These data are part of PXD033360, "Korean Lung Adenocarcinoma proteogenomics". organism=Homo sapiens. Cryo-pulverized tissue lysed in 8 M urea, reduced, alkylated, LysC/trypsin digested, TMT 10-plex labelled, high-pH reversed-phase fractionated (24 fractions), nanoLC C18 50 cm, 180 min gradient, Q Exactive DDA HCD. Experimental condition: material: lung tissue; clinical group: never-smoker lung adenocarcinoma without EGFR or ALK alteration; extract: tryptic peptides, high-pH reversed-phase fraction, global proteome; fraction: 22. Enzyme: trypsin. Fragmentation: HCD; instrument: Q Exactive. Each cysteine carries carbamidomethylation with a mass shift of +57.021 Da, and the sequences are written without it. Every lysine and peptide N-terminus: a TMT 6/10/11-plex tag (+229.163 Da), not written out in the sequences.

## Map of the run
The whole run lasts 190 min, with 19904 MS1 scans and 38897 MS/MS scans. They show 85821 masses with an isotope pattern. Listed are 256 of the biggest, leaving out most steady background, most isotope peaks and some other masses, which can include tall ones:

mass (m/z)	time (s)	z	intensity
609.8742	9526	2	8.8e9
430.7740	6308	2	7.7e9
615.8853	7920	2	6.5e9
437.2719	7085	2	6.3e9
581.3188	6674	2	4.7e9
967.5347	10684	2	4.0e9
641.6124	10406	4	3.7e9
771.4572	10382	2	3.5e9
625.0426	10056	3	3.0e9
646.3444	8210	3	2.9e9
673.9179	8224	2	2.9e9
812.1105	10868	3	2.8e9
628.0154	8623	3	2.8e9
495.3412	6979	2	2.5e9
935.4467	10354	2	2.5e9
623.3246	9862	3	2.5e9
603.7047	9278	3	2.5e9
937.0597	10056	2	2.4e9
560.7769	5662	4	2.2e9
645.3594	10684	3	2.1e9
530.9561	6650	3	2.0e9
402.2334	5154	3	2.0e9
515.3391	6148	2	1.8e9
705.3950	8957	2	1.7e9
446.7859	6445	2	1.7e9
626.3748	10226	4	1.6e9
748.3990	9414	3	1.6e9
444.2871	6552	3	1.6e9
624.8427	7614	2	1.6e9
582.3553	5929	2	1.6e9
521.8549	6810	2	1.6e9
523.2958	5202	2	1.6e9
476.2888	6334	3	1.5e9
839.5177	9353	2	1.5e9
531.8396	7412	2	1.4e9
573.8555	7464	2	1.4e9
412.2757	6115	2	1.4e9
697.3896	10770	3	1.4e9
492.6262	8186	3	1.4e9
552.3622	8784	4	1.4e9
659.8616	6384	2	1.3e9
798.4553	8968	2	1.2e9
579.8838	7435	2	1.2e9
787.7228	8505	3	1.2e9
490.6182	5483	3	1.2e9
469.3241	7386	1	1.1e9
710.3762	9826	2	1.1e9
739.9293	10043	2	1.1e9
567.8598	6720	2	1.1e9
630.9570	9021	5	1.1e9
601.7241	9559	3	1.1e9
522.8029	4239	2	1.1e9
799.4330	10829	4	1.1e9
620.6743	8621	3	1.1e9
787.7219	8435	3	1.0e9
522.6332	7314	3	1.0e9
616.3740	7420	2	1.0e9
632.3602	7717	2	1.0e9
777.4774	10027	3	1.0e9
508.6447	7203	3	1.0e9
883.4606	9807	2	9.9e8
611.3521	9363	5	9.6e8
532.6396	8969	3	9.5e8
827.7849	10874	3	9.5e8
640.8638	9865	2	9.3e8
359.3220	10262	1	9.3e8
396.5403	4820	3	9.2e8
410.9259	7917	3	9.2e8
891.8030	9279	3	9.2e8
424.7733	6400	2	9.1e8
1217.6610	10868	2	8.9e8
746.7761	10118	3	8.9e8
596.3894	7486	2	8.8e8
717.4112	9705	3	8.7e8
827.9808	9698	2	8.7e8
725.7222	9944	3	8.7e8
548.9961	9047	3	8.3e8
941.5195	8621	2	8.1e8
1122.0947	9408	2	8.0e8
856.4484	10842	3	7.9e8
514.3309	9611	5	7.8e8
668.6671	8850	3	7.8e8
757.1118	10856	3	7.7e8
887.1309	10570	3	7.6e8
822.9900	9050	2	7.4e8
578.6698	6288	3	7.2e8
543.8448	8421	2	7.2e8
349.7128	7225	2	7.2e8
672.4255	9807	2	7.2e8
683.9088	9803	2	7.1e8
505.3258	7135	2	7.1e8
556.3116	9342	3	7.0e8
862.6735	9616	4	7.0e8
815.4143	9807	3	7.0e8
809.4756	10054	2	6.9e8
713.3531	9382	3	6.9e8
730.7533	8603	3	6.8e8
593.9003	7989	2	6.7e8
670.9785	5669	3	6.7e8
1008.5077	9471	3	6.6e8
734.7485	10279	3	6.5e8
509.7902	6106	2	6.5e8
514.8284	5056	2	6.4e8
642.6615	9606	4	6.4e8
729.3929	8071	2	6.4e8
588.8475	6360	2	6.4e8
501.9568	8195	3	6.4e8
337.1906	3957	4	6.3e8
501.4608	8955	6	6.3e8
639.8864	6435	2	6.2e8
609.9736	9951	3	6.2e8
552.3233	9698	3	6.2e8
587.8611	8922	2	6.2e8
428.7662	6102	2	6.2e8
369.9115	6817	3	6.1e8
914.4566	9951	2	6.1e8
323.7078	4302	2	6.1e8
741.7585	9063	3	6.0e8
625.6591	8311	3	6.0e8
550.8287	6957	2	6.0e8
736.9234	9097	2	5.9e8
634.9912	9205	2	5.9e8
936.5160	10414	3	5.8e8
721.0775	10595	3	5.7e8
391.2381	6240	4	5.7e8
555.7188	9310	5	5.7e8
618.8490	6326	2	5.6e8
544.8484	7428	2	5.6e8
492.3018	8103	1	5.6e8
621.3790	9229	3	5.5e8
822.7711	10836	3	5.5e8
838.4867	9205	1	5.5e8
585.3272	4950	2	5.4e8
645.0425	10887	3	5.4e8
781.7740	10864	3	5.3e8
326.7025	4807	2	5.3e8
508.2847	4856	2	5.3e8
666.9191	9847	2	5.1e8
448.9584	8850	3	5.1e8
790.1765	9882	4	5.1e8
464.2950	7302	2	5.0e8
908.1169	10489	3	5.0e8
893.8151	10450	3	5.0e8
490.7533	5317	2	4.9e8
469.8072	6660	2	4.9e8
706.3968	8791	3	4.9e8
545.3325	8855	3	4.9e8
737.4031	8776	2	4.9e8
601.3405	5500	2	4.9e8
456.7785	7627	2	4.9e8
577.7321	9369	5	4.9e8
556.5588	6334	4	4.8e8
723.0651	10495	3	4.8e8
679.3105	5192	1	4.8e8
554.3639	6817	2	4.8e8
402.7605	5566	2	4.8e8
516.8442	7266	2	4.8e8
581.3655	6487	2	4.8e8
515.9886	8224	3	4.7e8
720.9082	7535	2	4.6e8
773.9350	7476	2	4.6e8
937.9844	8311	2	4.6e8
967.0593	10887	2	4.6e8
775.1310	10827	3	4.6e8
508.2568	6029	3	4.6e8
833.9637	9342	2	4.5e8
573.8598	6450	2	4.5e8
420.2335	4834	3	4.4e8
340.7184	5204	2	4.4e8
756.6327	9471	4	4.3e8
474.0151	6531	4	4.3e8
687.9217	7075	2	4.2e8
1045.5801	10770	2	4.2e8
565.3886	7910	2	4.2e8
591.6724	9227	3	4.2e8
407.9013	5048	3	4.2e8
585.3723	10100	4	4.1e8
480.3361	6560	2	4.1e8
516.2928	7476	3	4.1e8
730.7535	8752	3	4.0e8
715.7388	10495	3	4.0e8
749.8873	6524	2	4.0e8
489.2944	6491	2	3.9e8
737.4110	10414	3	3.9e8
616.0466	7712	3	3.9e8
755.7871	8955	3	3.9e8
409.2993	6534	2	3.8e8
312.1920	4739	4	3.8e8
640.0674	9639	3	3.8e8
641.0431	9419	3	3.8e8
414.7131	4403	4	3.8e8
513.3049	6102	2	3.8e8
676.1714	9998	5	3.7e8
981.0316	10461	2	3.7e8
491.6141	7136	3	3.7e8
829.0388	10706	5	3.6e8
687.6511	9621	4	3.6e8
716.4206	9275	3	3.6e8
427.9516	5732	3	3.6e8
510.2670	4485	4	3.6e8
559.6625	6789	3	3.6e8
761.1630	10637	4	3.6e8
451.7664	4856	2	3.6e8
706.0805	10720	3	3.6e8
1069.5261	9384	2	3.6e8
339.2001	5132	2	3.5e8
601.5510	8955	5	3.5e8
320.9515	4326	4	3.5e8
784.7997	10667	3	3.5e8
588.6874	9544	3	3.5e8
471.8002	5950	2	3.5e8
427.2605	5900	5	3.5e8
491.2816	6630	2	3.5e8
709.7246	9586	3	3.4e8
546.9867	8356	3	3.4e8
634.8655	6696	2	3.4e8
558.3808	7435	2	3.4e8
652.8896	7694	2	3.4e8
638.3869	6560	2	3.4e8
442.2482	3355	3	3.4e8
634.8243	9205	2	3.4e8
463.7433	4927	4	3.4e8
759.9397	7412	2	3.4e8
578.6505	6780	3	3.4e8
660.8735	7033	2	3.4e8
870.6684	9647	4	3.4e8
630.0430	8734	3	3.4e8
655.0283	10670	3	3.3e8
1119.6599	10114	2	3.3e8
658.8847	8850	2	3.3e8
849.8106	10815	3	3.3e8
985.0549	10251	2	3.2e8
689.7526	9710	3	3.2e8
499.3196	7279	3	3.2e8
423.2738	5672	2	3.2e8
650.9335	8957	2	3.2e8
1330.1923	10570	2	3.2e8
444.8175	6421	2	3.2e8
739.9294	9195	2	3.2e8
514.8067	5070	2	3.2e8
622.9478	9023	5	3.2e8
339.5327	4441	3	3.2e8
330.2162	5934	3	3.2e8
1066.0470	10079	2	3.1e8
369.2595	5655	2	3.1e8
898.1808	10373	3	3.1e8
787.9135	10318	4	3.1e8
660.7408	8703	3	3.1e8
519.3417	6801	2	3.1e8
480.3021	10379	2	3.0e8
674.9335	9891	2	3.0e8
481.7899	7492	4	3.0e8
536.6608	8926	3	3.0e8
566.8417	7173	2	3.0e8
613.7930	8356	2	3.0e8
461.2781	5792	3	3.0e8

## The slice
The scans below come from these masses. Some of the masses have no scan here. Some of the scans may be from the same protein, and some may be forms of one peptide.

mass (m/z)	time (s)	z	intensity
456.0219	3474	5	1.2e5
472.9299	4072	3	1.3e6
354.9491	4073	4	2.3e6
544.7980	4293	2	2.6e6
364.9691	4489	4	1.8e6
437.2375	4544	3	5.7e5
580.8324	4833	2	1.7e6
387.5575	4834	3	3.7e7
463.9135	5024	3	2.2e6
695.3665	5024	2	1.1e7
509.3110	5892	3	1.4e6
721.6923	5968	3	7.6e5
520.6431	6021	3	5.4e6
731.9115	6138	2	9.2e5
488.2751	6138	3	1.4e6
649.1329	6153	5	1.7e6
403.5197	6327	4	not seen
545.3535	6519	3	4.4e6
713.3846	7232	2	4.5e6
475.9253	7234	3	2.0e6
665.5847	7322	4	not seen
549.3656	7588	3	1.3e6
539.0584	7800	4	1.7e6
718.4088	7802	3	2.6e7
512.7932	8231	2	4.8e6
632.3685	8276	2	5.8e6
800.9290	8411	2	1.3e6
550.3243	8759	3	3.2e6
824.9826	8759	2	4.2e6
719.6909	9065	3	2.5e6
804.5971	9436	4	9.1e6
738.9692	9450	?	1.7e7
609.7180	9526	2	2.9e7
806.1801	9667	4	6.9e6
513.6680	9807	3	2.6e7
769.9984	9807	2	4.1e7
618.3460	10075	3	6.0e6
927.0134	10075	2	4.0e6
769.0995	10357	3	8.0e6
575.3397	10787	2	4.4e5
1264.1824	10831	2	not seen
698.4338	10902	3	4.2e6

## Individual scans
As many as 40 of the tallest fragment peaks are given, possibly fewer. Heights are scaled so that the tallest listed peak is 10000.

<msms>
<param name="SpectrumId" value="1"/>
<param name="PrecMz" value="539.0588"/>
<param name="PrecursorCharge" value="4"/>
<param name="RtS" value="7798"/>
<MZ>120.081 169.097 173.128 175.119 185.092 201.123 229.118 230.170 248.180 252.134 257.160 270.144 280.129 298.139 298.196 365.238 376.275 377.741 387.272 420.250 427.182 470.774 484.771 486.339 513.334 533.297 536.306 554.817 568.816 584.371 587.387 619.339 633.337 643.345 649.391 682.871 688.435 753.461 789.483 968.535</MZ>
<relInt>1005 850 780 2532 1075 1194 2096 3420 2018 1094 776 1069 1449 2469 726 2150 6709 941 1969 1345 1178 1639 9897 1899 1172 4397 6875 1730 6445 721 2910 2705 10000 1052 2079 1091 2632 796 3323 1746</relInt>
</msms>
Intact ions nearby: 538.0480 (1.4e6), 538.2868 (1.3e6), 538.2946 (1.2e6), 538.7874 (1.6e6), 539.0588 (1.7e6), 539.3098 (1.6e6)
Peak assignments: 175.12 (y1), 387.27 (y3), 486.34 (y4), 587.39 (y5), 688.44 (y6), 789.48 (y7), 420.25 (b6++), 968.54 (b7), 484.77 (b7++), 533.30 (b8++), 568.82 (b9++), 633.34 (b10++), 682.87 (b11++), 257.16 (y2-NH3), 536.31 (y10-NH3++), 584.37 (a3), 169.10 (int PA), 173.13 (int VT-CO), 201.12 (int VT), 229.12 (int EV), 280.13 (int EPA-H2O), 298.14 (int EPA), 427.18 (int EPAE), 230.17 (tag ion)
Candidate: REPAVGEPAEVTTTVLVR
Estimated confidence: 0.99
Next best: none found
Source protein: Intercellular adhesion molecule 1 (ICAM1, P05362)

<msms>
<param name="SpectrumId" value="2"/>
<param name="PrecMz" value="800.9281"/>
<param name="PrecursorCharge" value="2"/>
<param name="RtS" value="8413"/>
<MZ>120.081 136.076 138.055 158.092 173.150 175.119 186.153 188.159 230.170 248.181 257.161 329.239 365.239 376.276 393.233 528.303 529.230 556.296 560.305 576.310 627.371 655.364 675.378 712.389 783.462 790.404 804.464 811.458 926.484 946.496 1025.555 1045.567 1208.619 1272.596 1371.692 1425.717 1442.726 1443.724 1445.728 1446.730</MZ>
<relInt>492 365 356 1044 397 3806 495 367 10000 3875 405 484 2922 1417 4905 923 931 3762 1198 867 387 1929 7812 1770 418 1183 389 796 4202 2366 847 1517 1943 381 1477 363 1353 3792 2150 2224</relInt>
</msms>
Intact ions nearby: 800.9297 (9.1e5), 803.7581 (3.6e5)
Peak assignments: 175.12 (y1), 576.31 (y6), 675.38 (y7), 790.40 (y8), 946.50 (y10), 1045.57 (y11), 1208.62 (y12), 393.23 (b1), 556.30 (b2), 655.36 (b3), 712.39 (b4), 811.46 (b5), 926.48 (b6), 1025.56 (b7), 158.09 (y1-NH3), 257.16 (y2-NH3), 365.24 (a1), 528.30 (a2), 627.37 (a3), 783.46 (a5), 136.08 (immonium Y), 230.17 (tag ion)
Candidate: YYVGVDVGTGSVR
Estimated confidence: 0.99
Next best: none found
Source protein: FGGY carbohydrate kinase domain-containing protein (FGGY, Q96C11)

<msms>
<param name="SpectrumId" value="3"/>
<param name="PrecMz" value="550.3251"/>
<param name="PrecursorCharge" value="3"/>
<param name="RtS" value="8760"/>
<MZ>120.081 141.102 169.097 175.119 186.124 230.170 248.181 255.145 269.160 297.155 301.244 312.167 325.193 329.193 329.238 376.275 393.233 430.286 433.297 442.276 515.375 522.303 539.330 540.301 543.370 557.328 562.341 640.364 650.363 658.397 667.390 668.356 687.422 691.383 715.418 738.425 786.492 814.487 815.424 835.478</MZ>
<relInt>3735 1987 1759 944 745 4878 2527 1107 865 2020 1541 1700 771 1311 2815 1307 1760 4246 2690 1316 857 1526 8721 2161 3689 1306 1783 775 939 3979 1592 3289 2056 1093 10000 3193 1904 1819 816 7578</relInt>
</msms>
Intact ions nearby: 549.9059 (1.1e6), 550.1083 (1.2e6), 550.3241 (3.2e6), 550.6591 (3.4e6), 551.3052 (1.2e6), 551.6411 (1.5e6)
Peak assignments: 175.12 (y1), 329.19 (y3), 442.28 (y4), 539.33 (y5), 667.39 (y6), 738.43 (y7), 835.48 (y8), 329.24 (b1), 430.29 (b2), 543.37 (b3), 658.40 (b4), 715.42 (b5), 814.49 (b6), 255.15 (y2-NH3), 312.17 (y3-NH3), 522.30 (y5-NH3), 650.36 (y6-NH3), 301.24 (a1), 515.38 (a3), 687.42 (a5), 786.49 (a6), 141.10 (int PA-CO), 169.10 (int PA), 297.16 (int PAQ), 230.17 (tag ion)
Candidate: VTLN[Deamidated]GVPAQPLGPR
Estimated confidence: 0.99
Next best: none found
Source protein: Intercellular adhesion molecule 1 (ICAM1, P05362)

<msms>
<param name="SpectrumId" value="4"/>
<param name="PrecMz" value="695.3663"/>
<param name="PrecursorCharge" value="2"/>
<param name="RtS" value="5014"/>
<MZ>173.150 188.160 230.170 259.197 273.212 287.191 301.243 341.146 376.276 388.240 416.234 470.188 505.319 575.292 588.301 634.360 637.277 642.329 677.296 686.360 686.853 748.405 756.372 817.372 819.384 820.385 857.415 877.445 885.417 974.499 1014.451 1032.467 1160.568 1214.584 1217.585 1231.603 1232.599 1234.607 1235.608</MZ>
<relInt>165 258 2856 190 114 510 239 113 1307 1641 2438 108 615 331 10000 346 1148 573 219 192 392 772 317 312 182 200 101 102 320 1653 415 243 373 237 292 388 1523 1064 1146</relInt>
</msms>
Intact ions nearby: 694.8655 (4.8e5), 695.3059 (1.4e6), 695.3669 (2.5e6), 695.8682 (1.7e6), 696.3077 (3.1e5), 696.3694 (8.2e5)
Peak assignments: 376.28 (y1), 505.32 (y2), 634.36 (y3), 748.41 (y4), 877.45 (y5), 974.50 (y6), 287.19 (b1), 416.23 (b2), 642.33 (b4), 756.37 (b5), 885.42 (b6), 1014.45 (b7), 259.20 (a1), 388.24 (a2), 857.42 (a6), 686.36 (parent-H2O++), 686.85 (parent-NH3++), 341.15 (int PEN), 470.19 (int EPEN), 230.17 (tag ion)
Candidate: GEPENEEK
Estimated confidence: 0.99
Next best: none found
Source protein: Heterochromatin protein 1-binding protein 3 (HP1BP3, Q5SSJ5)

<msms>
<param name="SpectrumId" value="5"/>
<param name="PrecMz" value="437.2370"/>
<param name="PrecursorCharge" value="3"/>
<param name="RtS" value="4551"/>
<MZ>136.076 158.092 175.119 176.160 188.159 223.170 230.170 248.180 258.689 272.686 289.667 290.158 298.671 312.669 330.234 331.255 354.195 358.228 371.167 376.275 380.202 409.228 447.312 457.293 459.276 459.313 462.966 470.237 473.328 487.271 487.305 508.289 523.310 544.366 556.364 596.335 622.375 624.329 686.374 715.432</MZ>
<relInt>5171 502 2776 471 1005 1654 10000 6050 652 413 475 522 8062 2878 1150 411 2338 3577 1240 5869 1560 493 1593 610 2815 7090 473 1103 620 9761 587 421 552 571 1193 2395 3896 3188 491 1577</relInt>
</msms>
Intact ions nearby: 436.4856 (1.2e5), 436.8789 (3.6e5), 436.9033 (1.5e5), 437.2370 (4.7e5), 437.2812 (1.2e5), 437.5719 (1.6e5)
Peak assignments: no assignments
Candidate: not identified

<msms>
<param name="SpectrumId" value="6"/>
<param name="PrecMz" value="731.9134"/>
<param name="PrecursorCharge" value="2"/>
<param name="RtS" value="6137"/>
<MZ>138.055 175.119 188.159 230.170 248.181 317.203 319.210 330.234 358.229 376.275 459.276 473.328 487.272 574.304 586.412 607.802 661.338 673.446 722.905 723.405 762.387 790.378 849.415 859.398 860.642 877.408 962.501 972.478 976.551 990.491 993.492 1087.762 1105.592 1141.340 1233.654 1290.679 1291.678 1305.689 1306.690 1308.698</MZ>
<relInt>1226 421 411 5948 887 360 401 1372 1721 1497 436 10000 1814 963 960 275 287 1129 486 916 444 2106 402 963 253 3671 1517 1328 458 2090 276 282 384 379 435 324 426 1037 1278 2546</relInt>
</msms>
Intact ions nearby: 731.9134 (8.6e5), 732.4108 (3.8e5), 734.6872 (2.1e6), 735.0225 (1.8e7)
Peak assignments: 376.28 (y1), 473.33 (y2), 586.41 (y3), 673.45 (y4), 976.55 (y7), 1105.59 (y8), 358.23 (b1), 487.27 (b2), 574.30 (b3), 661.34 (b4), 790.38 (b5), 877.41 (b6), 990.49 (b7), 859.40 (b6-H2O), 972.48 (b7-H2O), 330.23 (a1), 459.28 (a2), 762.39 (a5), 849.42 (a6), 962.50 (a7), 722.91 (parent-H2O++), 723.41 (parent-NH3++), 230.17 (tag ion)
Candidate: QESSESLPK
Estimated confidence: 0.99
Next best: none found
Source protein: Activating transcription factor 7-interacting protein 1 (ATF7IP, Q6VMQ6)

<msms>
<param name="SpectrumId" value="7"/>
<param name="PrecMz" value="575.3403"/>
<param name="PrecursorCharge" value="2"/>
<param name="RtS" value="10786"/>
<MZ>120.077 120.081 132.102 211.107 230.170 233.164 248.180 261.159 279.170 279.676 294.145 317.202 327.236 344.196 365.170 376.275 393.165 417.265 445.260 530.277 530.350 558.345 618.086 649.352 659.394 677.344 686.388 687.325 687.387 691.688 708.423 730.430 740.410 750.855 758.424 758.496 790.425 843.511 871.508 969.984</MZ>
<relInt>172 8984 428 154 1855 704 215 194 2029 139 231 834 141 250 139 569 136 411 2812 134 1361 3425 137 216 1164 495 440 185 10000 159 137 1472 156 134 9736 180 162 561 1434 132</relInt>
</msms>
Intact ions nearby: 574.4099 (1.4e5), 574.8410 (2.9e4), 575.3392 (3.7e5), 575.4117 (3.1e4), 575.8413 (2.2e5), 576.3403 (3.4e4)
Peak assignments: 132.10 (y1), 279.17 (y2), 317.20 (b1), 445.26 (b2), 558.35 (b3), 687.39 (b4), 758.42 (b5), 871.51 (b6), 261.16 (y2-H2O), 740.41 (b5-H2O), 417.27 (a2), 530.35 (a3), 659.39 (a4), 730.43 (a5), 843.51 (a6), 120.08 (immonium F), 230.17 (tag ion)
Candidate: SQLEAIFL
Estimated confidence: 0.99
Next best: none found
Source protein: 5'-3' exonuclease PLD3 (PLD3, Q8IV08)

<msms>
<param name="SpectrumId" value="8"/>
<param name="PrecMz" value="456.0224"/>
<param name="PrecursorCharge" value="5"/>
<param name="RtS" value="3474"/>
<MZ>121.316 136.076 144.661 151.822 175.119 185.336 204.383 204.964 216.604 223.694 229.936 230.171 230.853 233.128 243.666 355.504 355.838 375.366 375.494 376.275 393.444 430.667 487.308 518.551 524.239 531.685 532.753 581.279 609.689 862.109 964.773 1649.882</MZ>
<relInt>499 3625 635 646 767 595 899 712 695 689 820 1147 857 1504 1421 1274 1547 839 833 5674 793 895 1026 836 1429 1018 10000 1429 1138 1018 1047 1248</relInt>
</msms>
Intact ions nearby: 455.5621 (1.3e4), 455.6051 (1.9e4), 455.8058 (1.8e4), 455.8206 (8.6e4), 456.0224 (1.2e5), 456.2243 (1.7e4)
Peak assignments: no assignments
Candidate: none found

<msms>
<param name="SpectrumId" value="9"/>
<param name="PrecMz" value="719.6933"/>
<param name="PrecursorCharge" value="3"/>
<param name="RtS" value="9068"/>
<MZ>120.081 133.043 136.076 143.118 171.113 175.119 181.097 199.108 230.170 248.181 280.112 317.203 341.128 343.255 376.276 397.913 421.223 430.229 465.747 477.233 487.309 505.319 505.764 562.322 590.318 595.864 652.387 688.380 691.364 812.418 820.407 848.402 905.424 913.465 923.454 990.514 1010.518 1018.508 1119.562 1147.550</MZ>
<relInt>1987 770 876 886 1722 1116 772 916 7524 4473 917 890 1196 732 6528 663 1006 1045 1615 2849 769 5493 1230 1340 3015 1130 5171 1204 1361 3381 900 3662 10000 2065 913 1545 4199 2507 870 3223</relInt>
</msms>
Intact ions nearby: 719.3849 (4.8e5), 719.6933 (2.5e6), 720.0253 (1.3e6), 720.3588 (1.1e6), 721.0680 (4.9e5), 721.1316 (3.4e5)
Peak assignments: 376.28 (y1), 505.32 (y2), 652.39 (y3), 812.42 (y4), 913.47 (y5), 1010.52 (y6), 505.76 (y6++), 317.20 (b1), 477.23 (b2), 590.32 (b3), 848.40 (b5), 905.42 (b6), 1018.51 (b7), 1147.55 (b8), 487.31 (y2-H2O), 562.32 (a3), 820.41 (a5), 990.51 (a7), 1119.56 (a8), 143.12 (int GL-CO), 171.11 (int GL), 181.10 (int PT-H2O), 199.11 (int PT), 120.08 (immonium F), 133.04 (immonium C(cam)), 230.17 (tag ion)
Candidate: SCLEEGLEPTCFEK
Estimated confidence: 0.99
Next best: none found
Source protein: Flavin-containing monooxygenase 3 (FMO3, P31513)

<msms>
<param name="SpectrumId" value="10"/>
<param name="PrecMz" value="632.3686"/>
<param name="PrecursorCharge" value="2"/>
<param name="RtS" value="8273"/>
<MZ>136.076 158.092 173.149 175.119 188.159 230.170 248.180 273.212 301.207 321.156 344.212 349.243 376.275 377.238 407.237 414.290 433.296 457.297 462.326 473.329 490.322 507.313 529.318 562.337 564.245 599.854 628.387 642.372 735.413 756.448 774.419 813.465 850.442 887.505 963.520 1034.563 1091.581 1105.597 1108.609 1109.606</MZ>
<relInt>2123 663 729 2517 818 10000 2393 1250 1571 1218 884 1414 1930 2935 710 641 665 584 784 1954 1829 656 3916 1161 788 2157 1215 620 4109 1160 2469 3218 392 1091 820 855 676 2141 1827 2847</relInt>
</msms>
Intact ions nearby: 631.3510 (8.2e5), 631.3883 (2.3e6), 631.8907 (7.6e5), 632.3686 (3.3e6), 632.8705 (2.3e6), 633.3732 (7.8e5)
Peak assignments: 175.12 (y1), 735.41 (y6), 850.44 (y7), 963.52 (y8), 301.21 (b1), 414.29 (b2), 529.32 (b3), 628.39 (b4), 756.45 (b5), 813.47 (b6), 158.09 (y1-NH3), 321.16 (y2-NH3), 273.21 (a1), 136.08 (immonium Y), 230.17 (tag ion)
Candidate: ALDVQGIYR
Estimated confidence: 0.99
Next best: none found
Source protein: GEM-interacting protein (GMIP, Q9P107)

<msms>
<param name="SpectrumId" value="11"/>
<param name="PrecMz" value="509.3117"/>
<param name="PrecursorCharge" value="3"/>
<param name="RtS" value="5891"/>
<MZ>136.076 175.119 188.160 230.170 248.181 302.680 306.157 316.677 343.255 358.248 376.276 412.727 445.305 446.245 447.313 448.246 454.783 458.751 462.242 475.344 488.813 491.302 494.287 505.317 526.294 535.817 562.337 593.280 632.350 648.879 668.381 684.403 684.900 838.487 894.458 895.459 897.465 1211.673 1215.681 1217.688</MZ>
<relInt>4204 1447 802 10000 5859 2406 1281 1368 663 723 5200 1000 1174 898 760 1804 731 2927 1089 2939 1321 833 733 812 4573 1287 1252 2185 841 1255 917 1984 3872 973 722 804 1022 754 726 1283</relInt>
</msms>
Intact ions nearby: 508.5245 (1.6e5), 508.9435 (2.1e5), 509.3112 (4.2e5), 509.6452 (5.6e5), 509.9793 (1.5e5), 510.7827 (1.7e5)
Peak assignments: 376.28 (y1), 475.34 (y2), 526.29 (b5++), 136.08 (immonium Y), 230.17 (tag ion)
Candidate: GKYEDVK
Estimated confidence: 0.25
Next best: none found
Source protein: Nuclear receptor corepressor 1 (NCOR1, O75376), if the peptide is right

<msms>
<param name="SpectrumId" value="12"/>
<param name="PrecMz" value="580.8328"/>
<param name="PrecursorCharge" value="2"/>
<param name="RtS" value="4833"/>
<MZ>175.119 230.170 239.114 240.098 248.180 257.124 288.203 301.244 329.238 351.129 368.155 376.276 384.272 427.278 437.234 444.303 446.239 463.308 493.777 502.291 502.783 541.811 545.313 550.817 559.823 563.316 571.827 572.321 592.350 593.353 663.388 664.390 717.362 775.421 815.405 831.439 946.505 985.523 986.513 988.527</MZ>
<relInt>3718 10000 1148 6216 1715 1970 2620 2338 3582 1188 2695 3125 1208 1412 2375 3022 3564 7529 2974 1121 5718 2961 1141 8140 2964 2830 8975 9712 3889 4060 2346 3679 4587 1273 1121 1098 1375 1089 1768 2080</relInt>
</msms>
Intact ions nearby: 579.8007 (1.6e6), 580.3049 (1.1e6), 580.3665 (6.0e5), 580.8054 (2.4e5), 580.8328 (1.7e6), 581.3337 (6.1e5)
Peak assignments: 175.12 (y1), 288.20 (y2), 444.30 (y3), 329.24 (b1), 545.31 (b3), 717.36 (b5), 437.23 (b6++), 493.78 (b7++), 427.28 (y3-NH3), 815.41 (y7-NH3), 301.24 (a1), 571.83 (parent-H2O++), 572.32 (parent-NH3++), 230.17 (tag ion)
Candidate: VSEGDRLR
Estimated confidence: 0.95
Next best: none found
Source protein: Myosin-10 (MYH10, P35580)

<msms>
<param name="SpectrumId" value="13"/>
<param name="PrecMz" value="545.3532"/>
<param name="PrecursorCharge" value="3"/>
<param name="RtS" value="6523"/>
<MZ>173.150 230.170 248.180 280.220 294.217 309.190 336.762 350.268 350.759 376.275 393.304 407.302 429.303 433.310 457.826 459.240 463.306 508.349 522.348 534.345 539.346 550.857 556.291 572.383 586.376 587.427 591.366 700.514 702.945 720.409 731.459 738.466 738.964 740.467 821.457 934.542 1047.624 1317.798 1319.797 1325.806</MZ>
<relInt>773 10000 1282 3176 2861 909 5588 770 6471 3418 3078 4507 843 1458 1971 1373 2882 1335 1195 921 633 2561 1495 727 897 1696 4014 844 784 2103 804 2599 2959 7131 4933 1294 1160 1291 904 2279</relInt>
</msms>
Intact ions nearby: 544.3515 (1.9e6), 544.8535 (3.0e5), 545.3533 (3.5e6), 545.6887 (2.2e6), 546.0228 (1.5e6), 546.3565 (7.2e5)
Peak assignments: 376.28 (y1), 463.31 (y2), 534.35 (y3), 591.37 (y4), 720.41 (y5), 821.46 (y6), 934.54 (y7), 1047.62 (y8), 587.43 (b1), 294.22 (b1++), 700.51 (b2), 350.76 (b2++), 407.30 (b3++), 457.83 (b4++), 522.35 (b5++), 550.86 (b6++), 586.38 (b7++), 539.35 (parent-H2O+++), 230.17 (tag ion)
Candidate: KLITEGASK
Estimated confidence: 0.99
Next best: none found
Source protein: Isocitrate dehydrogenase [NAD] subunit alpha, mitochondrial (IDH3A, P50213)

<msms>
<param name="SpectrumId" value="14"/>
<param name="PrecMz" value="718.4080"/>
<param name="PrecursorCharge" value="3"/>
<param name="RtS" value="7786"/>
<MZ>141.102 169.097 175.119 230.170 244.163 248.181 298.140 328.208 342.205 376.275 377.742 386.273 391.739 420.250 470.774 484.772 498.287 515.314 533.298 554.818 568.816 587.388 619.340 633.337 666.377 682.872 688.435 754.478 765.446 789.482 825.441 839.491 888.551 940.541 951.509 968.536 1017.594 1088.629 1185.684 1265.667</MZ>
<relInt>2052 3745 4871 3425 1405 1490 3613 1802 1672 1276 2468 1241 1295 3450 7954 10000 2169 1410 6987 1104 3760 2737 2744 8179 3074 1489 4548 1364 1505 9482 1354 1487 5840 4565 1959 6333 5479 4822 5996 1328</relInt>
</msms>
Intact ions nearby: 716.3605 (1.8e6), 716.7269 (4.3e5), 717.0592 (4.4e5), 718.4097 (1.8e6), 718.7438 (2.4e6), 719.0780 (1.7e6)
The same neutral mass as scan 1, in a different charge state and at about the same time. Shared peaks include that scan's b8++, b9++, b10++, b11++, y1, y5, y6 and y7.
Peak assignments: 175.12 (y1), 587.39 (y5), 688.44 (y6), 789.48 (y7), 888.55 (y8), 1017.59 (y9), 1088.63 (y10), 1185.68 (y11), 386.27 (b1), 515.31 (b2), 342.21 (b4++), 391.74 (b5++), 839.49 (b6), 420.25 (b6++), 968.54 (b7), 484.77 (b7++), 533.30 (b8++), 568.82 (b9++), 1265.67 (b10), 633.34 (b10++), 682.87 (b11++), 498.29 (b2-NH3), 666.38 (b4-NH3), 765.45 (b5-NH3), 951.51 (b7-NH3), 825.44 (b14-H2O++), 940.54 (a7), 141.10 (int PA-CO), 169.10 (int PA), 298.14 (int EPA), 230.17 (tag ion)
Candidate: REPAVGEPAEVTTTVLVR
Estimated confidence: 0.99
Next best: none found
Source protein: Intercellular adhesion molecule 1 (ICAM1, P05362)

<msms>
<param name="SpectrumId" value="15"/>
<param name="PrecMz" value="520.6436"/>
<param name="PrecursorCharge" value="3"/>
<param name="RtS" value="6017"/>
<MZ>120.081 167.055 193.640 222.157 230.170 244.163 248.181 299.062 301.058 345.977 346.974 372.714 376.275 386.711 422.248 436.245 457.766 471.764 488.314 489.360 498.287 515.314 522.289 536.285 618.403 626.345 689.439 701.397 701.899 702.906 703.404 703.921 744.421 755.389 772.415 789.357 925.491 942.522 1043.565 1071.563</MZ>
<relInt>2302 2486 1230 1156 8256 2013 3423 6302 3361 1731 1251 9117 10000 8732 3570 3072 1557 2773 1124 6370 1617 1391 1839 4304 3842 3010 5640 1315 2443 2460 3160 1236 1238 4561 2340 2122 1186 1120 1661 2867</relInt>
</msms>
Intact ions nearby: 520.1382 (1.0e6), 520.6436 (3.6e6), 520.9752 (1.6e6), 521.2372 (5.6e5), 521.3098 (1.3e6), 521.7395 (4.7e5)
Peak assignments: 376.28 (y1), 489.36 (y2), 618.40 (y3), 689.44 (y4), 193.64 (b1++), 515.31 (b2), 772.42 (b4), 386.71 (b4++), 436.25 (b5++), 942.52 (b6), 471.76 (b6++), 1071.56 (b7), 536.29 (b7++), 498.29 (b2-NH3), 626.35 (b3-NH3), 755.39 (b4-NH3), 925.49 (b6-NH3), 744.42 (a4), 1043.57 (a7), 230.17 (tag ion)
Candidate: REQEVAELK
Estimated confidence: 0.99
Next best: none found
Source protein: Myosin-10 (MYH10, P35580)

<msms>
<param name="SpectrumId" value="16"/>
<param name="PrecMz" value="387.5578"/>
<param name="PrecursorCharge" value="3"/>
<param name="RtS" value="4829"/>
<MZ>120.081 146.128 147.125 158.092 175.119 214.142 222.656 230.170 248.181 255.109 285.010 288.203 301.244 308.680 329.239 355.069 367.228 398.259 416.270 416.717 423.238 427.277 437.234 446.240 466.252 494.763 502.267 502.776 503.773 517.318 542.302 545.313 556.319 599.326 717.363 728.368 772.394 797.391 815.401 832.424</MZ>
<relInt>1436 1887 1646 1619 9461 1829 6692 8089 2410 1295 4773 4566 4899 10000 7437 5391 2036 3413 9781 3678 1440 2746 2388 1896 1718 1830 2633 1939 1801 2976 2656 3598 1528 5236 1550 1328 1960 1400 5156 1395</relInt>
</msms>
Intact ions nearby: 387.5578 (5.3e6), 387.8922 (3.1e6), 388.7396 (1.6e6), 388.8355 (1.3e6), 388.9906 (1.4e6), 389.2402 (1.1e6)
The same neutral mass as scan 12, at another charge and at about the same time. Shared peaks include scan 12's b1, b3, b5, b6++, y1 and y2.
Peak assignments: 175.12 (y1), 288.20 (y2), 222.66 (y3++), 308.68 (y5++), 832.42 (y7), 416.72 (y7++), 329.24 (b1), 416.27 (b2), 545.31 (b3), 717.36 (b5), 437.23 (b6++), 158.09 (y1-NH3), 427.28 (y3-NH3), 214.14 (y3-NH3++), 542.30 (y4-NH3), 599.33 (y5-NH3), 728.37 (y6-NH3), 815.40 (y7-NH3), 398.26 (b2-H2O), 301.24 (a1), 517.32 (a3), 230.17 (tag ion)
Candidate: VSEGDRLR
Estimated confidence: 0.99
Next best: none found
Source protein: Myosin-10 (MYH10, P35580)

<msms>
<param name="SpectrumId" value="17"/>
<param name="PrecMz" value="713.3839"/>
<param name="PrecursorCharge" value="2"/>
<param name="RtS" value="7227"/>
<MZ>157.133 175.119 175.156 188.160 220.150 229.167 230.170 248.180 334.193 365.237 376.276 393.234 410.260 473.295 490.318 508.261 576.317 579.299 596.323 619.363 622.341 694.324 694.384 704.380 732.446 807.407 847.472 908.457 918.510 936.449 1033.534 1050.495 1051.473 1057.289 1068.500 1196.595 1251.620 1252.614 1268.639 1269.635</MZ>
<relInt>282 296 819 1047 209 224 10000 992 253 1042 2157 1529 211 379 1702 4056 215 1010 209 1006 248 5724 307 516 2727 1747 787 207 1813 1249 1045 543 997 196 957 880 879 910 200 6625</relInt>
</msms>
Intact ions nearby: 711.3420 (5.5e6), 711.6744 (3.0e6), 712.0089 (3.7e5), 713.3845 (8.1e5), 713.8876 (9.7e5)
Peak assignments: 376.28 (y1), 490.32 (y2), 619.36 (y3), 732.45 (y4), 847.47 (y5), 918.51 (y6), 1033.53 (y7), 393.23 (b1), 508.26 (b2), 579.30 (b3), 694.32 (b4), 807.41 (b5), 936.45 (b6), 1050.50 (b7), 473.30 (y2-NH3), 365.24 (a1), 908.46 (a6), 704.38 (parent-H2O++), 230.17 (tag ion)
Candidate: YDADLENK
Estimated confidence: 0.99
Next best: none found
Source protein: Transgelin-3 (TAGLN3, Q9UI15)

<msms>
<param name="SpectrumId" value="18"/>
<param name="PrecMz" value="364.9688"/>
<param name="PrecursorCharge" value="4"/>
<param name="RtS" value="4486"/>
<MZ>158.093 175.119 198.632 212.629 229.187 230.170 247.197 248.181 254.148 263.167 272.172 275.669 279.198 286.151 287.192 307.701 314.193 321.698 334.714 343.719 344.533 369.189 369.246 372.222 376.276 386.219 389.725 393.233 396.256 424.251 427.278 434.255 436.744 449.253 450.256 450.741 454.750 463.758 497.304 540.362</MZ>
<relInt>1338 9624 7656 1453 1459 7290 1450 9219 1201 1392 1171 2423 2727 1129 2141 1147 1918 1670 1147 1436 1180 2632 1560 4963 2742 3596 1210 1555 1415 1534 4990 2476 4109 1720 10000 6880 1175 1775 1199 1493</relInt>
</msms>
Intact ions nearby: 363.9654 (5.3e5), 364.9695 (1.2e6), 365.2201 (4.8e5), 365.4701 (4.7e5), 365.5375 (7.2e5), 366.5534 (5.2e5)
Peak assignments: 175.12 (y1), 279.20 (y4++), 343.72 (y5++), 321.70 (b3++), 386.22 (b4++), 450.74 (b5++), 158.09 (y1-NH3), 314.19 (y2-NH3), 427.28 (y3-NH3), 540.36 (y4-NH3), 334.71 (y5-H2O++), 463.76 (y7-NH3++), 497.30 (b2-NH3), 230.17 (tag ion)
Candidate: RQQEEILRR
Estimated confidence: 0.99
Next best: none found
Source protein: GRB10-interacting GYF protein 2 (GIGYF2, Q6Y7W6)

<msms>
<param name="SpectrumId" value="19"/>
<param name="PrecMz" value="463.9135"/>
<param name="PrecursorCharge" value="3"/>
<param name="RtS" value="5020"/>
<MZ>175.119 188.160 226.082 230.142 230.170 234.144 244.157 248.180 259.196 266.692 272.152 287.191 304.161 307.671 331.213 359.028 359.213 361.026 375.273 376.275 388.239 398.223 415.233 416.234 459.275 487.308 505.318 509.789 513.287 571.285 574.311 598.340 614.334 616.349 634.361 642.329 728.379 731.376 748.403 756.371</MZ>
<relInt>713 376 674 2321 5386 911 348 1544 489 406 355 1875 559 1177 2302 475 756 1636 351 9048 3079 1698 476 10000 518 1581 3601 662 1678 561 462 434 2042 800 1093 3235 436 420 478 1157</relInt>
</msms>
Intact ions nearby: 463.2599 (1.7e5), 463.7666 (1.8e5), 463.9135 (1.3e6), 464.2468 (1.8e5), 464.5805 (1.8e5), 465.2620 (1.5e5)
The same neutral mass as scan 4, at another charge and at about the same time. Shared peaks include scan 4's b1, b2, b4, b5, y1, y2, y3 and y4.
Peak assignments: 376.28 (y1), 505.32 (y2), 634.36 (y3), 748.40 (y4), 287.19 (b1), 416.23 (b2), 513.29 (b3), 642.33 (b4), 756.37 (b5), 487.31 (y2-H2O), 244.16 (y2-H2O++), 616.35 (y3-H2O), 731.38 (y4-NH3), 398.22 (b2-H2O), 259.20 (a1), 388.24 (a2), 614.33 (a4), 728.38 (a5), 230.17 (tag ion)
Candidate: GEPENEEK
Estimated confidence: 0.99
Next best: none found
Source protein: Heterochromatin protein 1-binding protein 3 (HP1BP3, Q5SSJ5)

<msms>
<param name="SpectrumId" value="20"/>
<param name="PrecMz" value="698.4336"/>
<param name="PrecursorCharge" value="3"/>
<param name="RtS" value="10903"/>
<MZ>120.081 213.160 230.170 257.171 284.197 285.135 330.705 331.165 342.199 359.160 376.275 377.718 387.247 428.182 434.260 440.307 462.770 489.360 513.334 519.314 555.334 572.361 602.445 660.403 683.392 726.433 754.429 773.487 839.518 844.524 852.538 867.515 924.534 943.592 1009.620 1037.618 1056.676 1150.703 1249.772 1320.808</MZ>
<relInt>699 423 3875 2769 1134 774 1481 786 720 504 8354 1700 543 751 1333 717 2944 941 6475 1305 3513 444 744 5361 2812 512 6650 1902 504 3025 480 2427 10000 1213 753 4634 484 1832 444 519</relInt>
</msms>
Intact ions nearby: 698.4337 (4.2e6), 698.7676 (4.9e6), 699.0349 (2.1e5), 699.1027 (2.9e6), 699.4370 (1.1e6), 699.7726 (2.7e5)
Peak assignments: 376.28 (y1), 513.33 (y2), 257.17 (y2++), 660.40 (y3), 330.71 (y3++), 773.49 (y4), 387.25 (y4++), 844.52 (y5), 943.59 (y6), 1056.68 (y7), 440.31 (b2), 555.33 (b3), 683.39 (b4), 754.43 (b5), 867.52 (b6), 924.53 (b7), 1037.62 (b8), 1150.70 (b9), 1249.77 (b10), 1320.81 (b11), 726.43 (a5), 839.52 (a6), 1009.62 (a8), 213.16 (int LV), 284.20 (int IGL), 285.14 (int FH), 120.08 (immonium F), 230.17 (tag ion)
Candidate: PLDQAIGLLVAIFHK
Estimated confidence: 0.99
Next best: none found
Source protein: Protein S100-A6 (S100A6, P06703)

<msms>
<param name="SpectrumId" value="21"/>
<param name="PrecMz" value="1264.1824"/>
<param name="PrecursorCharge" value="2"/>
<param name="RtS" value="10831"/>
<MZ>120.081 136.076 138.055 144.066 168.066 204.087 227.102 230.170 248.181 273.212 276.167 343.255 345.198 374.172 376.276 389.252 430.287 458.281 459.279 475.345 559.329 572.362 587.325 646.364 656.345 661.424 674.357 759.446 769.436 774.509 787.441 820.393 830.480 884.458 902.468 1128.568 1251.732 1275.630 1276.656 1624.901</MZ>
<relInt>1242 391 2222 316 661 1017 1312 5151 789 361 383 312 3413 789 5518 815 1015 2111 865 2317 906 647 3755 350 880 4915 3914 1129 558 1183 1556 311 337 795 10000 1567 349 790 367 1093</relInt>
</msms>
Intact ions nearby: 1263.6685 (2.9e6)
Peak assignments: 376.28 (y1), 475.35 (y2), 661.42 (y3), 774.51 (y4), 1251.73 (y8), 1624.90 (y11), 345.20 (b1), 458.28 (b2), 587.33 (b3), 674.36 (b4), 787.44 (b5), 902.47 (b6), 1128.57 (b8), 1275.63 (b9), 656.35 (b4-H2O), 769.44 (b5-H2O), 884.46 (b6-H2O), 430.29 (a2), 559.33 (a3), 646.36 (a4), 759.45 (a5), 227.10 (int PE), 374.17 (int PEF), 120.08 (immonium F), 136.08 (immonium Y), 230.17 (tag ion)
Candidate: DLESIDPEFYNSLIWVK via the M+1 peak
Estimated confidence: 0.99
Next best: none found
Source protein: E3 ubiquitin-protein ligase Itchy homolog (ITCH, Q96J02)

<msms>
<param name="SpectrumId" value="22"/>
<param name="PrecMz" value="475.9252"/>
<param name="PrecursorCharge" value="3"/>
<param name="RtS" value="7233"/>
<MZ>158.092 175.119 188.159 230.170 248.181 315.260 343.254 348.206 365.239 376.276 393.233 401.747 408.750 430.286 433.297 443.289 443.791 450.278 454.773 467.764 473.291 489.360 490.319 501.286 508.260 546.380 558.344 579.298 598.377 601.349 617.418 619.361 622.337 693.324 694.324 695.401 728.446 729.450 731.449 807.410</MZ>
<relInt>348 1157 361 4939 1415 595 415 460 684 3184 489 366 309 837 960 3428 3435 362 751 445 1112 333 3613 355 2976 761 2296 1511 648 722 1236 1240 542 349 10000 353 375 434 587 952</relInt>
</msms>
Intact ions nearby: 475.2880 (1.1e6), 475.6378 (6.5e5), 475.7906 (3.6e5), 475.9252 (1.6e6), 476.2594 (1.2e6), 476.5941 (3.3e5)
Same neutral mass as scan 17, at another charge and at about the same time. The peaks in common include that scan's b1, b2, b3, b4, b5, y1, y2 and y3.
Peak assignments: 376.28 (y1), 490.32 (y2), 619.36 (y3), 393.23 (b1), 508.26 (b2), 579.30 (b3), 694.32 (b4), 807.41 (b5), 473.29 (y2-NH3), 601.35 (y3-H2O), 365.24 (a1), 230.17 (tag ion)
Candidate: YDADLENK
Estimated confidence: 0.99
Next best: none found
Source protein: Transgelin-3 (TAGLN3, Q9UI15)

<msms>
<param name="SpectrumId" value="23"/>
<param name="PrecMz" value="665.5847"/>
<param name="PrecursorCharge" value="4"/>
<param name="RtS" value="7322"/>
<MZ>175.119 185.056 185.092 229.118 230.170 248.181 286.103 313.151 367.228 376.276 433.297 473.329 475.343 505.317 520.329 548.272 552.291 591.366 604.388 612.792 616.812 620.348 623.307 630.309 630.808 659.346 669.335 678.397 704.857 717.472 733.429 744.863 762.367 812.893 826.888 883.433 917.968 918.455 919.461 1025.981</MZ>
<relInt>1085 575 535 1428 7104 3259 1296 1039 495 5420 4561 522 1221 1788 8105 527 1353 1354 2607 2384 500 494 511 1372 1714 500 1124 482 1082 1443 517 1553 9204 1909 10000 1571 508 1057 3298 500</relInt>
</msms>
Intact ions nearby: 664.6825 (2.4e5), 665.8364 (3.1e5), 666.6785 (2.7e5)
Peak assignments: 376.28 (y1), 433.30 (y2), 520.33 (y3), 591.37 (y4), 678.40 (y5), 918.46 (y15++), 367.23 (b1), 548.27 (b7++), 612.79 (b8++), 669.34 (b9++), 704.86 (b10++), 762.37 (b11++), 826.89 (b12++), 883.43 (b13++), 1025.98 (b16-H2O++), 230.17 (tag ion)
Candidate: HAEQERDELADEITN[Deamidated]SASGK
Estimated confidence: 0.90
Next best: HAEQERDELADEITNSASGK via the M+1 peak (prob. 0.05)
Deamidation and a 13C precursor both add about 1 Da.
Source protein: Myosin-10 (MYH10, P35580)

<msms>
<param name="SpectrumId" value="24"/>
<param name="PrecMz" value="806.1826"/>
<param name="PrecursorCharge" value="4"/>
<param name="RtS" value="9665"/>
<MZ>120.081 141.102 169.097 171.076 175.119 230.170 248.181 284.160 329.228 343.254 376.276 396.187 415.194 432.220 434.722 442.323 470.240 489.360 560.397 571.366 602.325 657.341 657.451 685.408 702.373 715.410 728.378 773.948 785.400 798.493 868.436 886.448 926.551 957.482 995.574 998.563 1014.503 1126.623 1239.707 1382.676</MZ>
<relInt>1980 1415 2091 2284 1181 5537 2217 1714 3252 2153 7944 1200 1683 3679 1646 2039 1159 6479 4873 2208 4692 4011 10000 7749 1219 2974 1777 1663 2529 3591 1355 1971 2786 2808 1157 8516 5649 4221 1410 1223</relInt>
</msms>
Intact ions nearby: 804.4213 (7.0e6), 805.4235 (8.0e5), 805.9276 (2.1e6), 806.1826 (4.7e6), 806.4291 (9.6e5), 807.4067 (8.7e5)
Peak assignments: 376.28 (y1), 489.36 (y2), 560.40 (y3), 657.45 (y4), 329.23 (y4++), 343.25 (b1), 442.32 (b2), 571.37 (b3), 685.41 (b4), 798.49 (b5), 926.55 (b6), 995.57 (b7-H2O), 141.10 (int AP-CO), 169.10 (int AP), 120.08 (immonium F), 230.17 (tag ion)
Candidate: IVENLQSFNEITAM[Oxidation]TGDGVNDAPALK
Estimated confidence: 0.90
Next best: none found
Source protein: Sarcoplasmic/endoplasmic reticulum calcium ATPase 3 (ATP2A3, Q93084)

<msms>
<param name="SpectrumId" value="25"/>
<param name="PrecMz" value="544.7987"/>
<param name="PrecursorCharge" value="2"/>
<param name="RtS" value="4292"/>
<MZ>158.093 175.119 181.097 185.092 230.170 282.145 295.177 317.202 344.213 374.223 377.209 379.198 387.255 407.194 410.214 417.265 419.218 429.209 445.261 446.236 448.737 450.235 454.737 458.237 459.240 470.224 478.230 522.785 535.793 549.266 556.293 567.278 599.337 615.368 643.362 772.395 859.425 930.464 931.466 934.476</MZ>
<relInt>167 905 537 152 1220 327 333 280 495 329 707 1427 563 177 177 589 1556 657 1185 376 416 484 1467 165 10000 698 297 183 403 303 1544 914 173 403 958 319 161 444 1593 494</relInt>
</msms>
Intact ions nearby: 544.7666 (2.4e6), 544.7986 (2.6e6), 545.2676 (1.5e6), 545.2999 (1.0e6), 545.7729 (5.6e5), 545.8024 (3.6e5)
Peak assignments: 175.12 (y1), 446.24 (y4), 772.40 (y8), 317.20 (b1), 374.22 (b2), 445.26 (b3), 643.36 (b5), 158.09 (y1-NH3), 429.21 (y4-NH3), 417.27 (a3), 615.37 (a5), 535.79 (parent-H2O++), 230.17 (tag ion)
Candidate: SGAPTPSSR
Estimated confidence: 0.99
Next best: none found
Source protein: Isoform 3 of Sorbin and SH3 domain-containing protein 2 (SORBS2, O94875-3) (or a close relative)

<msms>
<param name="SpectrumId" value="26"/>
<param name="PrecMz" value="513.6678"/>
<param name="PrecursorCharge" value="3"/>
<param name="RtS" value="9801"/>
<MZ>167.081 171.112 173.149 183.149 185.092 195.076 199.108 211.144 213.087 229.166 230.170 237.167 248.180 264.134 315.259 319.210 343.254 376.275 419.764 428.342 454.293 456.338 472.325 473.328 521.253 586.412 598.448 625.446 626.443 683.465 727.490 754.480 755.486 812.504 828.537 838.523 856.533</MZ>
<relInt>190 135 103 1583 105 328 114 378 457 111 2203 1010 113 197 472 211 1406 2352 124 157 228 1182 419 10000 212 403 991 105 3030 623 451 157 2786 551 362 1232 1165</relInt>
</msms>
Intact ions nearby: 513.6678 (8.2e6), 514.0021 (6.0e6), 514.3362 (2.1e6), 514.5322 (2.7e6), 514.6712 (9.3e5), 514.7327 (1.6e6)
Peak assignments: 376.28 (y1), 473.33 (y2), 237.17 (y2++), 586.41 (y3), 683.47 (y4), 343.25 (b1), 456.34 (b2), 626.44 (b4), 755.49 (b5), 856.53 (b6), 838.52 (b6-H2O), 315.26 (a1), 428.34 (a2), 598.45 (a4), 727.49 (a5), 828.54 (a6), 171.11 (int LG), 183.15 (int PL-CO), 199.11 (int TP), 211.14 (int PL), 230.17 (tag ion)
Candidate: LLGIETPLPK
Estimated confidence: 0.99
Next best: none found
Source protein: Intercellular adhesion molecule 1 (ICAM1, P05362)

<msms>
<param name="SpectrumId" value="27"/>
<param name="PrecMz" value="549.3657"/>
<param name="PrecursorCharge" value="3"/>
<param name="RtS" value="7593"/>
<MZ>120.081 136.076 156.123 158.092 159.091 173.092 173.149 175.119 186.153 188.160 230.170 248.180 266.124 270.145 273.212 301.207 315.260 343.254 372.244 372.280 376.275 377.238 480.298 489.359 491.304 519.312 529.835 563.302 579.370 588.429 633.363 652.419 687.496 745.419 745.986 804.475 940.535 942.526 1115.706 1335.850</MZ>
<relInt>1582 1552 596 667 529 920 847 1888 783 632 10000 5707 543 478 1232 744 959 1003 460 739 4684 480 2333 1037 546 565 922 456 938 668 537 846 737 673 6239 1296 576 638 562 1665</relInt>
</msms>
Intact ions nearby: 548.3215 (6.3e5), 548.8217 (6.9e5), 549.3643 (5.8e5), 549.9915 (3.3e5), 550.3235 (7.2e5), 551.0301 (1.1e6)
Peak assignments: 376.28 (y1), 489.36 (y2), 588.43 (y3), 687.50 (y4), 652.42 (y8++), 343.25 (b1), 480.30 (b5++), 529.84 (b6++), 579.37 (b7++), 315.26 (a1), 372.28 (a2), 230.17 (tag ion)
Candidate: LGSKDVVIK
Estimated confidence: 0.99
Next best: none found
Source protein: Succinate--CoA ligase [ADP-forming] subunit beta, mitochondrial (SUCLA2, Q9P2R7)

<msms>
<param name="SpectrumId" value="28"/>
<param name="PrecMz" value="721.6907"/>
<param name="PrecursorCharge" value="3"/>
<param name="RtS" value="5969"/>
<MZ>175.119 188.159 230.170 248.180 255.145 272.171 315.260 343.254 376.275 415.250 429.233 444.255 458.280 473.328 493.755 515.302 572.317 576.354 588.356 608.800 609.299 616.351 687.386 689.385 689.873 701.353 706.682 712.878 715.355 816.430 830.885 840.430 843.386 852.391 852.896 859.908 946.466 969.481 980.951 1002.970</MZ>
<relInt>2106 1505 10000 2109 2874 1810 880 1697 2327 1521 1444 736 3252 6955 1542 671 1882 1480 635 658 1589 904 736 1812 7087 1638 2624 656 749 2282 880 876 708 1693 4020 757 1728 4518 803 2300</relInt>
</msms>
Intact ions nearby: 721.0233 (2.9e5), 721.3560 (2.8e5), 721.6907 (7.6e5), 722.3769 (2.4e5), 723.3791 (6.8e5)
Peak assignments: 175.12 (y1), 272.17 (y2), 444.26 (y4), 572.32 (y5), 701.35 (y6), 429.23 (y7++), 493.76 (y8++), 608.80 (y10++), 852.39 (y15++), 343.25 (b1), 458.28 (b2), 515.30 (b3), 616.35 (b4), 687.39 (b5), 816.43 (b6), 255.15 (y2-NH3), 840.43 (y7-NH3), 969.48 (y8-NH3), 843.39 (y15-H2O++), 315.26 (a1), 588.36 (a4), 715.36 (parent-NH3+++), 230.17 (tag ion), 609.30 (y10++ isotope), 852.90 (y15++ isotope)
Candidate: IDGTAEETEEREQATPR via the M+2 peak
Estimated confidence: 0.99
Next best: none found
Source protein: Nuclear receptor corepressor 1 (NCOR1, O75376)

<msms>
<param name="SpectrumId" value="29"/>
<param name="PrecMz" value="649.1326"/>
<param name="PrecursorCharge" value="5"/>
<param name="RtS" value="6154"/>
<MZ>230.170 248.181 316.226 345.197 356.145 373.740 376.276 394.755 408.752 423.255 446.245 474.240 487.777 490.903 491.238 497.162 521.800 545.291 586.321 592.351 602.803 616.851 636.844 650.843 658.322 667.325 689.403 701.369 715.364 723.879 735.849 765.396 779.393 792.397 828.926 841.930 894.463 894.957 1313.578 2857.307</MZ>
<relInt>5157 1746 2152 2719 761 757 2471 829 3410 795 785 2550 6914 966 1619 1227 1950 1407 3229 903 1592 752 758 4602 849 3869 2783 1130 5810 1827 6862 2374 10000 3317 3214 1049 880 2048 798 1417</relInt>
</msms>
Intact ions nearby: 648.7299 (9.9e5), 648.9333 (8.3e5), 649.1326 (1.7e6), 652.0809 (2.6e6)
Peak assignments: 376.28 (y1), 592.35 (y3), 689.40 (y4), 423.26 (y5++), 487.78 (y6++), 545.29 (y7++), 602.80 (y8++), 667.33 (y9++), 735.85 (y10++), 490.90 (y10+++), 792.40 (y11++), 841.93 (y12++), 345.20 (b1), 408.75 (b3++), 521.80 (b5++), 586.32 (b6++), 650.84 (b7++), 715.36 (b8++), 779.39 (b9++), 828.93 (b10++), 658.32 (y9-H2O++), 356.15 (int PEE), 497.16 (int HEDD), 230.17 (tag ion), 491.24 (y10+++ isotope)
Candidate: DNKPEEEEQVIHEDDERPSEK via the M+2 peak
Estimated confidence: 0.99
Next best: none found
Source protein: Activating transcription factor 7-interacting protein 1 (ATF7IP, Q6VMQ6)

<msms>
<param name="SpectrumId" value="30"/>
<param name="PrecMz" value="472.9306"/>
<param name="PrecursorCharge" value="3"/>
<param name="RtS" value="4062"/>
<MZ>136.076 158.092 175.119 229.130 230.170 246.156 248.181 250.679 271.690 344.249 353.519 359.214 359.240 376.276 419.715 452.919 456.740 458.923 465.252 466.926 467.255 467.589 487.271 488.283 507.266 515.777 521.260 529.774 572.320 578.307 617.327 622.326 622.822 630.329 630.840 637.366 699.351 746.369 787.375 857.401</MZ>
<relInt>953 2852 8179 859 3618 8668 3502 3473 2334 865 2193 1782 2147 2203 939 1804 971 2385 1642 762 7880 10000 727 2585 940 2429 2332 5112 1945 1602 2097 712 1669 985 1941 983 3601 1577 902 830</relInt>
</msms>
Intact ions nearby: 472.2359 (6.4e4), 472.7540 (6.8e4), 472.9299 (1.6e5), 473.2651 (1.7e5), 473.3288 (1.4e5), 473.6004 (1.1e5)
Peak assignments: 175.12 (y1), 246.16 (y2), 359.24 (y3), 488.28 (y4), 617.33 (y5), 746.37 (y6), 271.69 (b2++), 465.25 (b5++), 529.77 (b6++), 158.09 (y1-NH3), 229.13 (y2-NH3), 857.40 (y7-H2O), 456.74 (b5-NH3++), 521.26 (b6-NH3++), 466.93 (parent-H2O+++), 467.26 (parent-NH3+++), 230.17 (tag ion), 467.59 (parent-NH3+++ isotope)
Candidate: RREEEELAR
Estimated confidence: 0.99
Next best: none found
Source protein: GRB10-interacting GYF protein 2 (GIGYF2, Q6Y7W6)

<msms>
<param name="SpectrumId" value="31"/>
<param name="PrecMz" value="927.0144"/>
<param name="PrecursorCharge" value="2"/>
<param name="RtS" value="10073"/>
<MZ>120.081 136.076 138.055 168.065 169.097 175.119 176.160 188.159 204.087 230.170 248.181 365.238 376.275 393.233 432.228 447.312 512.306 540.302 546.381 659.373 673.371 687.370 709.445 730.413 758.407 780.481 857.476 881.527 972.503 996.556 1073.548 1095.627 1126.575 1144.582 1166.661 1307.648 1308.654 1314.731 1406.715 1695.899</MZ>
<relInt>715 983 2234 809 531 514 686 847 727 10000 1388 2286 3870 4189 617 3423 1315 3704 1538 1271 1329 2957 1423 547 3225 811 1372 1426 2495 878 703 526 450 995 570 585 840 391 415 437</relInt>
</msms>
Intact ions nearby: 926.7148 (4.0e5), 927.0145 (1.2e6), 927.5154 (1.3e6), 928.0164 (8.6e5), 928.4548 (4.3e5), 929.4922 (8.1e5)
Peak assignments: 376.28 (y1), 447.31 (y2), 546.38 (y3), 709.45 (y4), 780.48 (y5), 881.53 (y6), 996.56 (y7), 1095.63 (y8), 1166.66 (y9), 393.23 (b1), 540.30 (b2), 687.37 (b3), 758.41 (b4), 857.48 (b5), 972.50 (b6), 1073.55 (b7), 1144.58 (b8), 1307.65 (b9), 1406.72 (b10), 1126.58 (b8-H2O), 365.24 (a1), 512.31 (a2), 659.37 (a3), 730.41 (a4), 120.08 (immonium F), 136.08 (immonium Y), 230.17 (tag ion), 1308.65 (b9 isotope)
Candidate: YFFAVDTAYVAK
Estimated confidence: 0.99
Next best: none found
Source protein: Protein YIF1A (YIF1A, O95070)

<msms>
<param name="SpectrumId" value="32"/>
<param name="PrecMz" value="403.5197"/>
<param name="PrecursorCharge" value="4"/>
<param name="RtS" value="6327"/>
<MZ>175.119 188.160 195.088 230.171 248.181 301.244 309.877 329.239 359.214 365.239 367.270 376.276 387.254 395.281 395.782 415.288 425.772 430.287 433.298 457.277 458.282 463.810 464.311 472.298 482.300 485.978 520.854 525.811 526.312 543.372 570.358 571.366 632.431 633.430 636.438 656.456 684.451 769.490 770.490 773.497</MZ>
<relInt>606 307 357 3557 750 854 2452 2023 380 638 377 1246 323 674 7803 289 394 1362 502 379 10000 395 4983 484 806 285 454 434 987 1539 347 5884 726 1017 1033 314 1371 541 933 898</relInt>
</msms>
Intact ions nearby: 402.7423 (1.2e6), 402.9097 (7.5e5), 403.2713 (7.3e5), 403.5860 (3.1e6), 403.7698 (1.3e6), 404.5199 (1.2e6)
Peak assignments: 376.28 (y1), 367.27 (y2++), 395.78 (y3++), 464.31 (y4++), 309.88 (y4+++), 520.85 (y5++), 329.24 (b1), 458.28 (b2), 571.37 (b3), 684.45 (b4), 301.24 (a1), 430.29 (a2), 543.37 (a3), 656.46 (a4), 195.09 (int HG), 415.29 (int GK), 230.17 (tag ion)
Candidate: VELIHGKK
Estimated confidence: 0.99
Next best: none found
Source protein: Cytoskeleton-associated protein 5 (CKAP5, Q14008)

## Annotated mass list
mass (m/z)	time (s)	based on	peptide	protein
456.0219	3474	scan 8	unlabelled	-
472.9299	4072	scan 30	RREEEELAR	GIGYF2
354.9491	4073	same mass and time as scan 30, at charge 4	RREEEELAR	GIGYF2
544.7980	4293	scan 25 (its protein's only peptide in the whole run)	SGAPTPSSR	SORBS2 (or a close relative) (rests on one peptide)
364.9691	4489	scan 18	RQQEEILRR	GIGYF2
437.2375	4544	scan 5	unlabelled	-
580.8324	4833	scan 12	VSEGDRLR	MYH10
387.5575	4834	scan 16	VSEGDRLR	MYH10
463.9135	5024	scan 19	GEPENEEK	HP1BP3
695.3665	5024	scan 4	GEPENEEK	HP1BP3
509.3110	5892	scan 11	GKYEDVK (only a guess)	NCOR1, if the peptide is right
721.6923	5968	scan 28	IDGTAEETEEREQATPR via the M+2 peak	NCOR1
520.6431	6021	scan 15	REQEVAELK	MYH10
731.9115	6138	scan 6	QESSESLPK	ATF7IP
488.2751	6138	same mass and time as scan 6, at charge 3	QESSESLPK	ATF7IP
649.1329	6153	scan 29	DNKPEEEEQVIHEDDERPSEK via the M+2 peak	ATF7IP
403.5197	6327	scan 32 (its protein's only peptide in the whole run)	VELIHGKK	CKAP5 (rests on one peptide)
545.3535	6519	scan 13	KLITEGASK	IDH3A
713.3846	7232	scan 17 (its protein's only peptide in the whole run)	YDADLENK	TAGLN3 (rests on one peptide)
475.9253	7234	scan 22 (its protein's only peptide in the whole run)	YDADLENK	TAGLN3 (rests on one peptide)
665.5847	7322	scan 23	HAEQERDELADEITN[Deamidated]SASGK	MYH10
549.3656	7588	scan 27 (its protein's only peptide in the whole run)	LGSKDVVIK	SUCLA2 (rests on one peptide)
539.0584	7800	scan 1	REPAVGEPAEVTTTVLVR	ICAM1
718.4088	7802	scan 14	REPAVGEPAEVTTTVLVR	ICAM1
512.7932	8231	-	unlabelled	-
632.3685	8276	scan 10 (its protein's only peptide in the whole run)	ALDVQGIYR	GMIP (rests on one peptide)
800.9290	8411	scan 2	YYVGVDVGTGSVR	FGGY
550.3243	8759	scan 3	VTLN[Deamidated]GVPAQPLGPR	ICAM1
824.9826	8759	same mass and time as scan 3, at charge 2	VTLN[Deamidated]GVPAQPLGPR	ICAM1
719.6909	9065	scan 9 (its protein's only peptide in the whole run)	SCLEEGLEPTCFEK	FMO3 (rests on one peptide)
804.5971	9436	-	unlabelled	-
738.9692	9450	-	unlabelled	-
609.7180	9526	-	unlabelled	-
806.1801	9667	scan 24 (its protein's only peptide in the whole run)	IVENLQSFNEITAM[Oxidation]TGDGVNDAPALK	ATP2A3 (rests on one peptide)
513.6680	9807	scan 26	LLGIETPLPK	ICAM1
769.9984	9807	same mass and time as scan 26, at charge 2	LLGIETPLPK	ICAM1
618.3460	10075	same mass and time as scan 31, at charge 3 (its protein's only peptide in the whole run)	YFFAVDTAYVAK	YIF1A (rests on one peptide)
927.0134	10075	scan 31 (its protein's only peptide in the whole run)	YFFAVDTAYVAK	YIF1A (rests on one peptide)
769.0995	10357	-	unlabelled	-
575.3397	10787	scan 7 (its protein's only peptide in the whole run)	SQLEAIFL	PLD3 (rests on one peptide)
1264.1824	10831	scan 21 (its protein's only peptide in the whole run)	DLESIDPEFYNSLIWVK via the M+1 peak	ITCH (rests on one peptide)
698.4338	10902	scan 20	PLDQAIGLLVAIFHK	S100A6

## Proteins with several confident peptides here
- Scans 1, 3, 14 and 26: 3 peptides of Intercellular adhesion molecule 1 (ICAM1, P05362). These scans cover residues 57-66, 159-176 and 340-353 of its 532 residues.
- Scans 6 and 29: 2 peptides of Activating transcription factor 7-interacting protein 1 (ATF7IP, Q6VMQ6). These scans cover residues 481-489 and 528-548 of its 1270 residues.
- Scans 12, 15, 16 and 23: 3 peptides of Myosin-10 (MYH10, P35580). These scans cover residues 1172-1180, 1268-1275 and 1705-1724 of its 1976 residues.
- Scans 18 and 30: 2 peptides of GRB10-interacting GYF protein 2 (GIGYF2, Q6Y7W6). These scans cover residues 763-771 and 779-787 of its 1299 residues.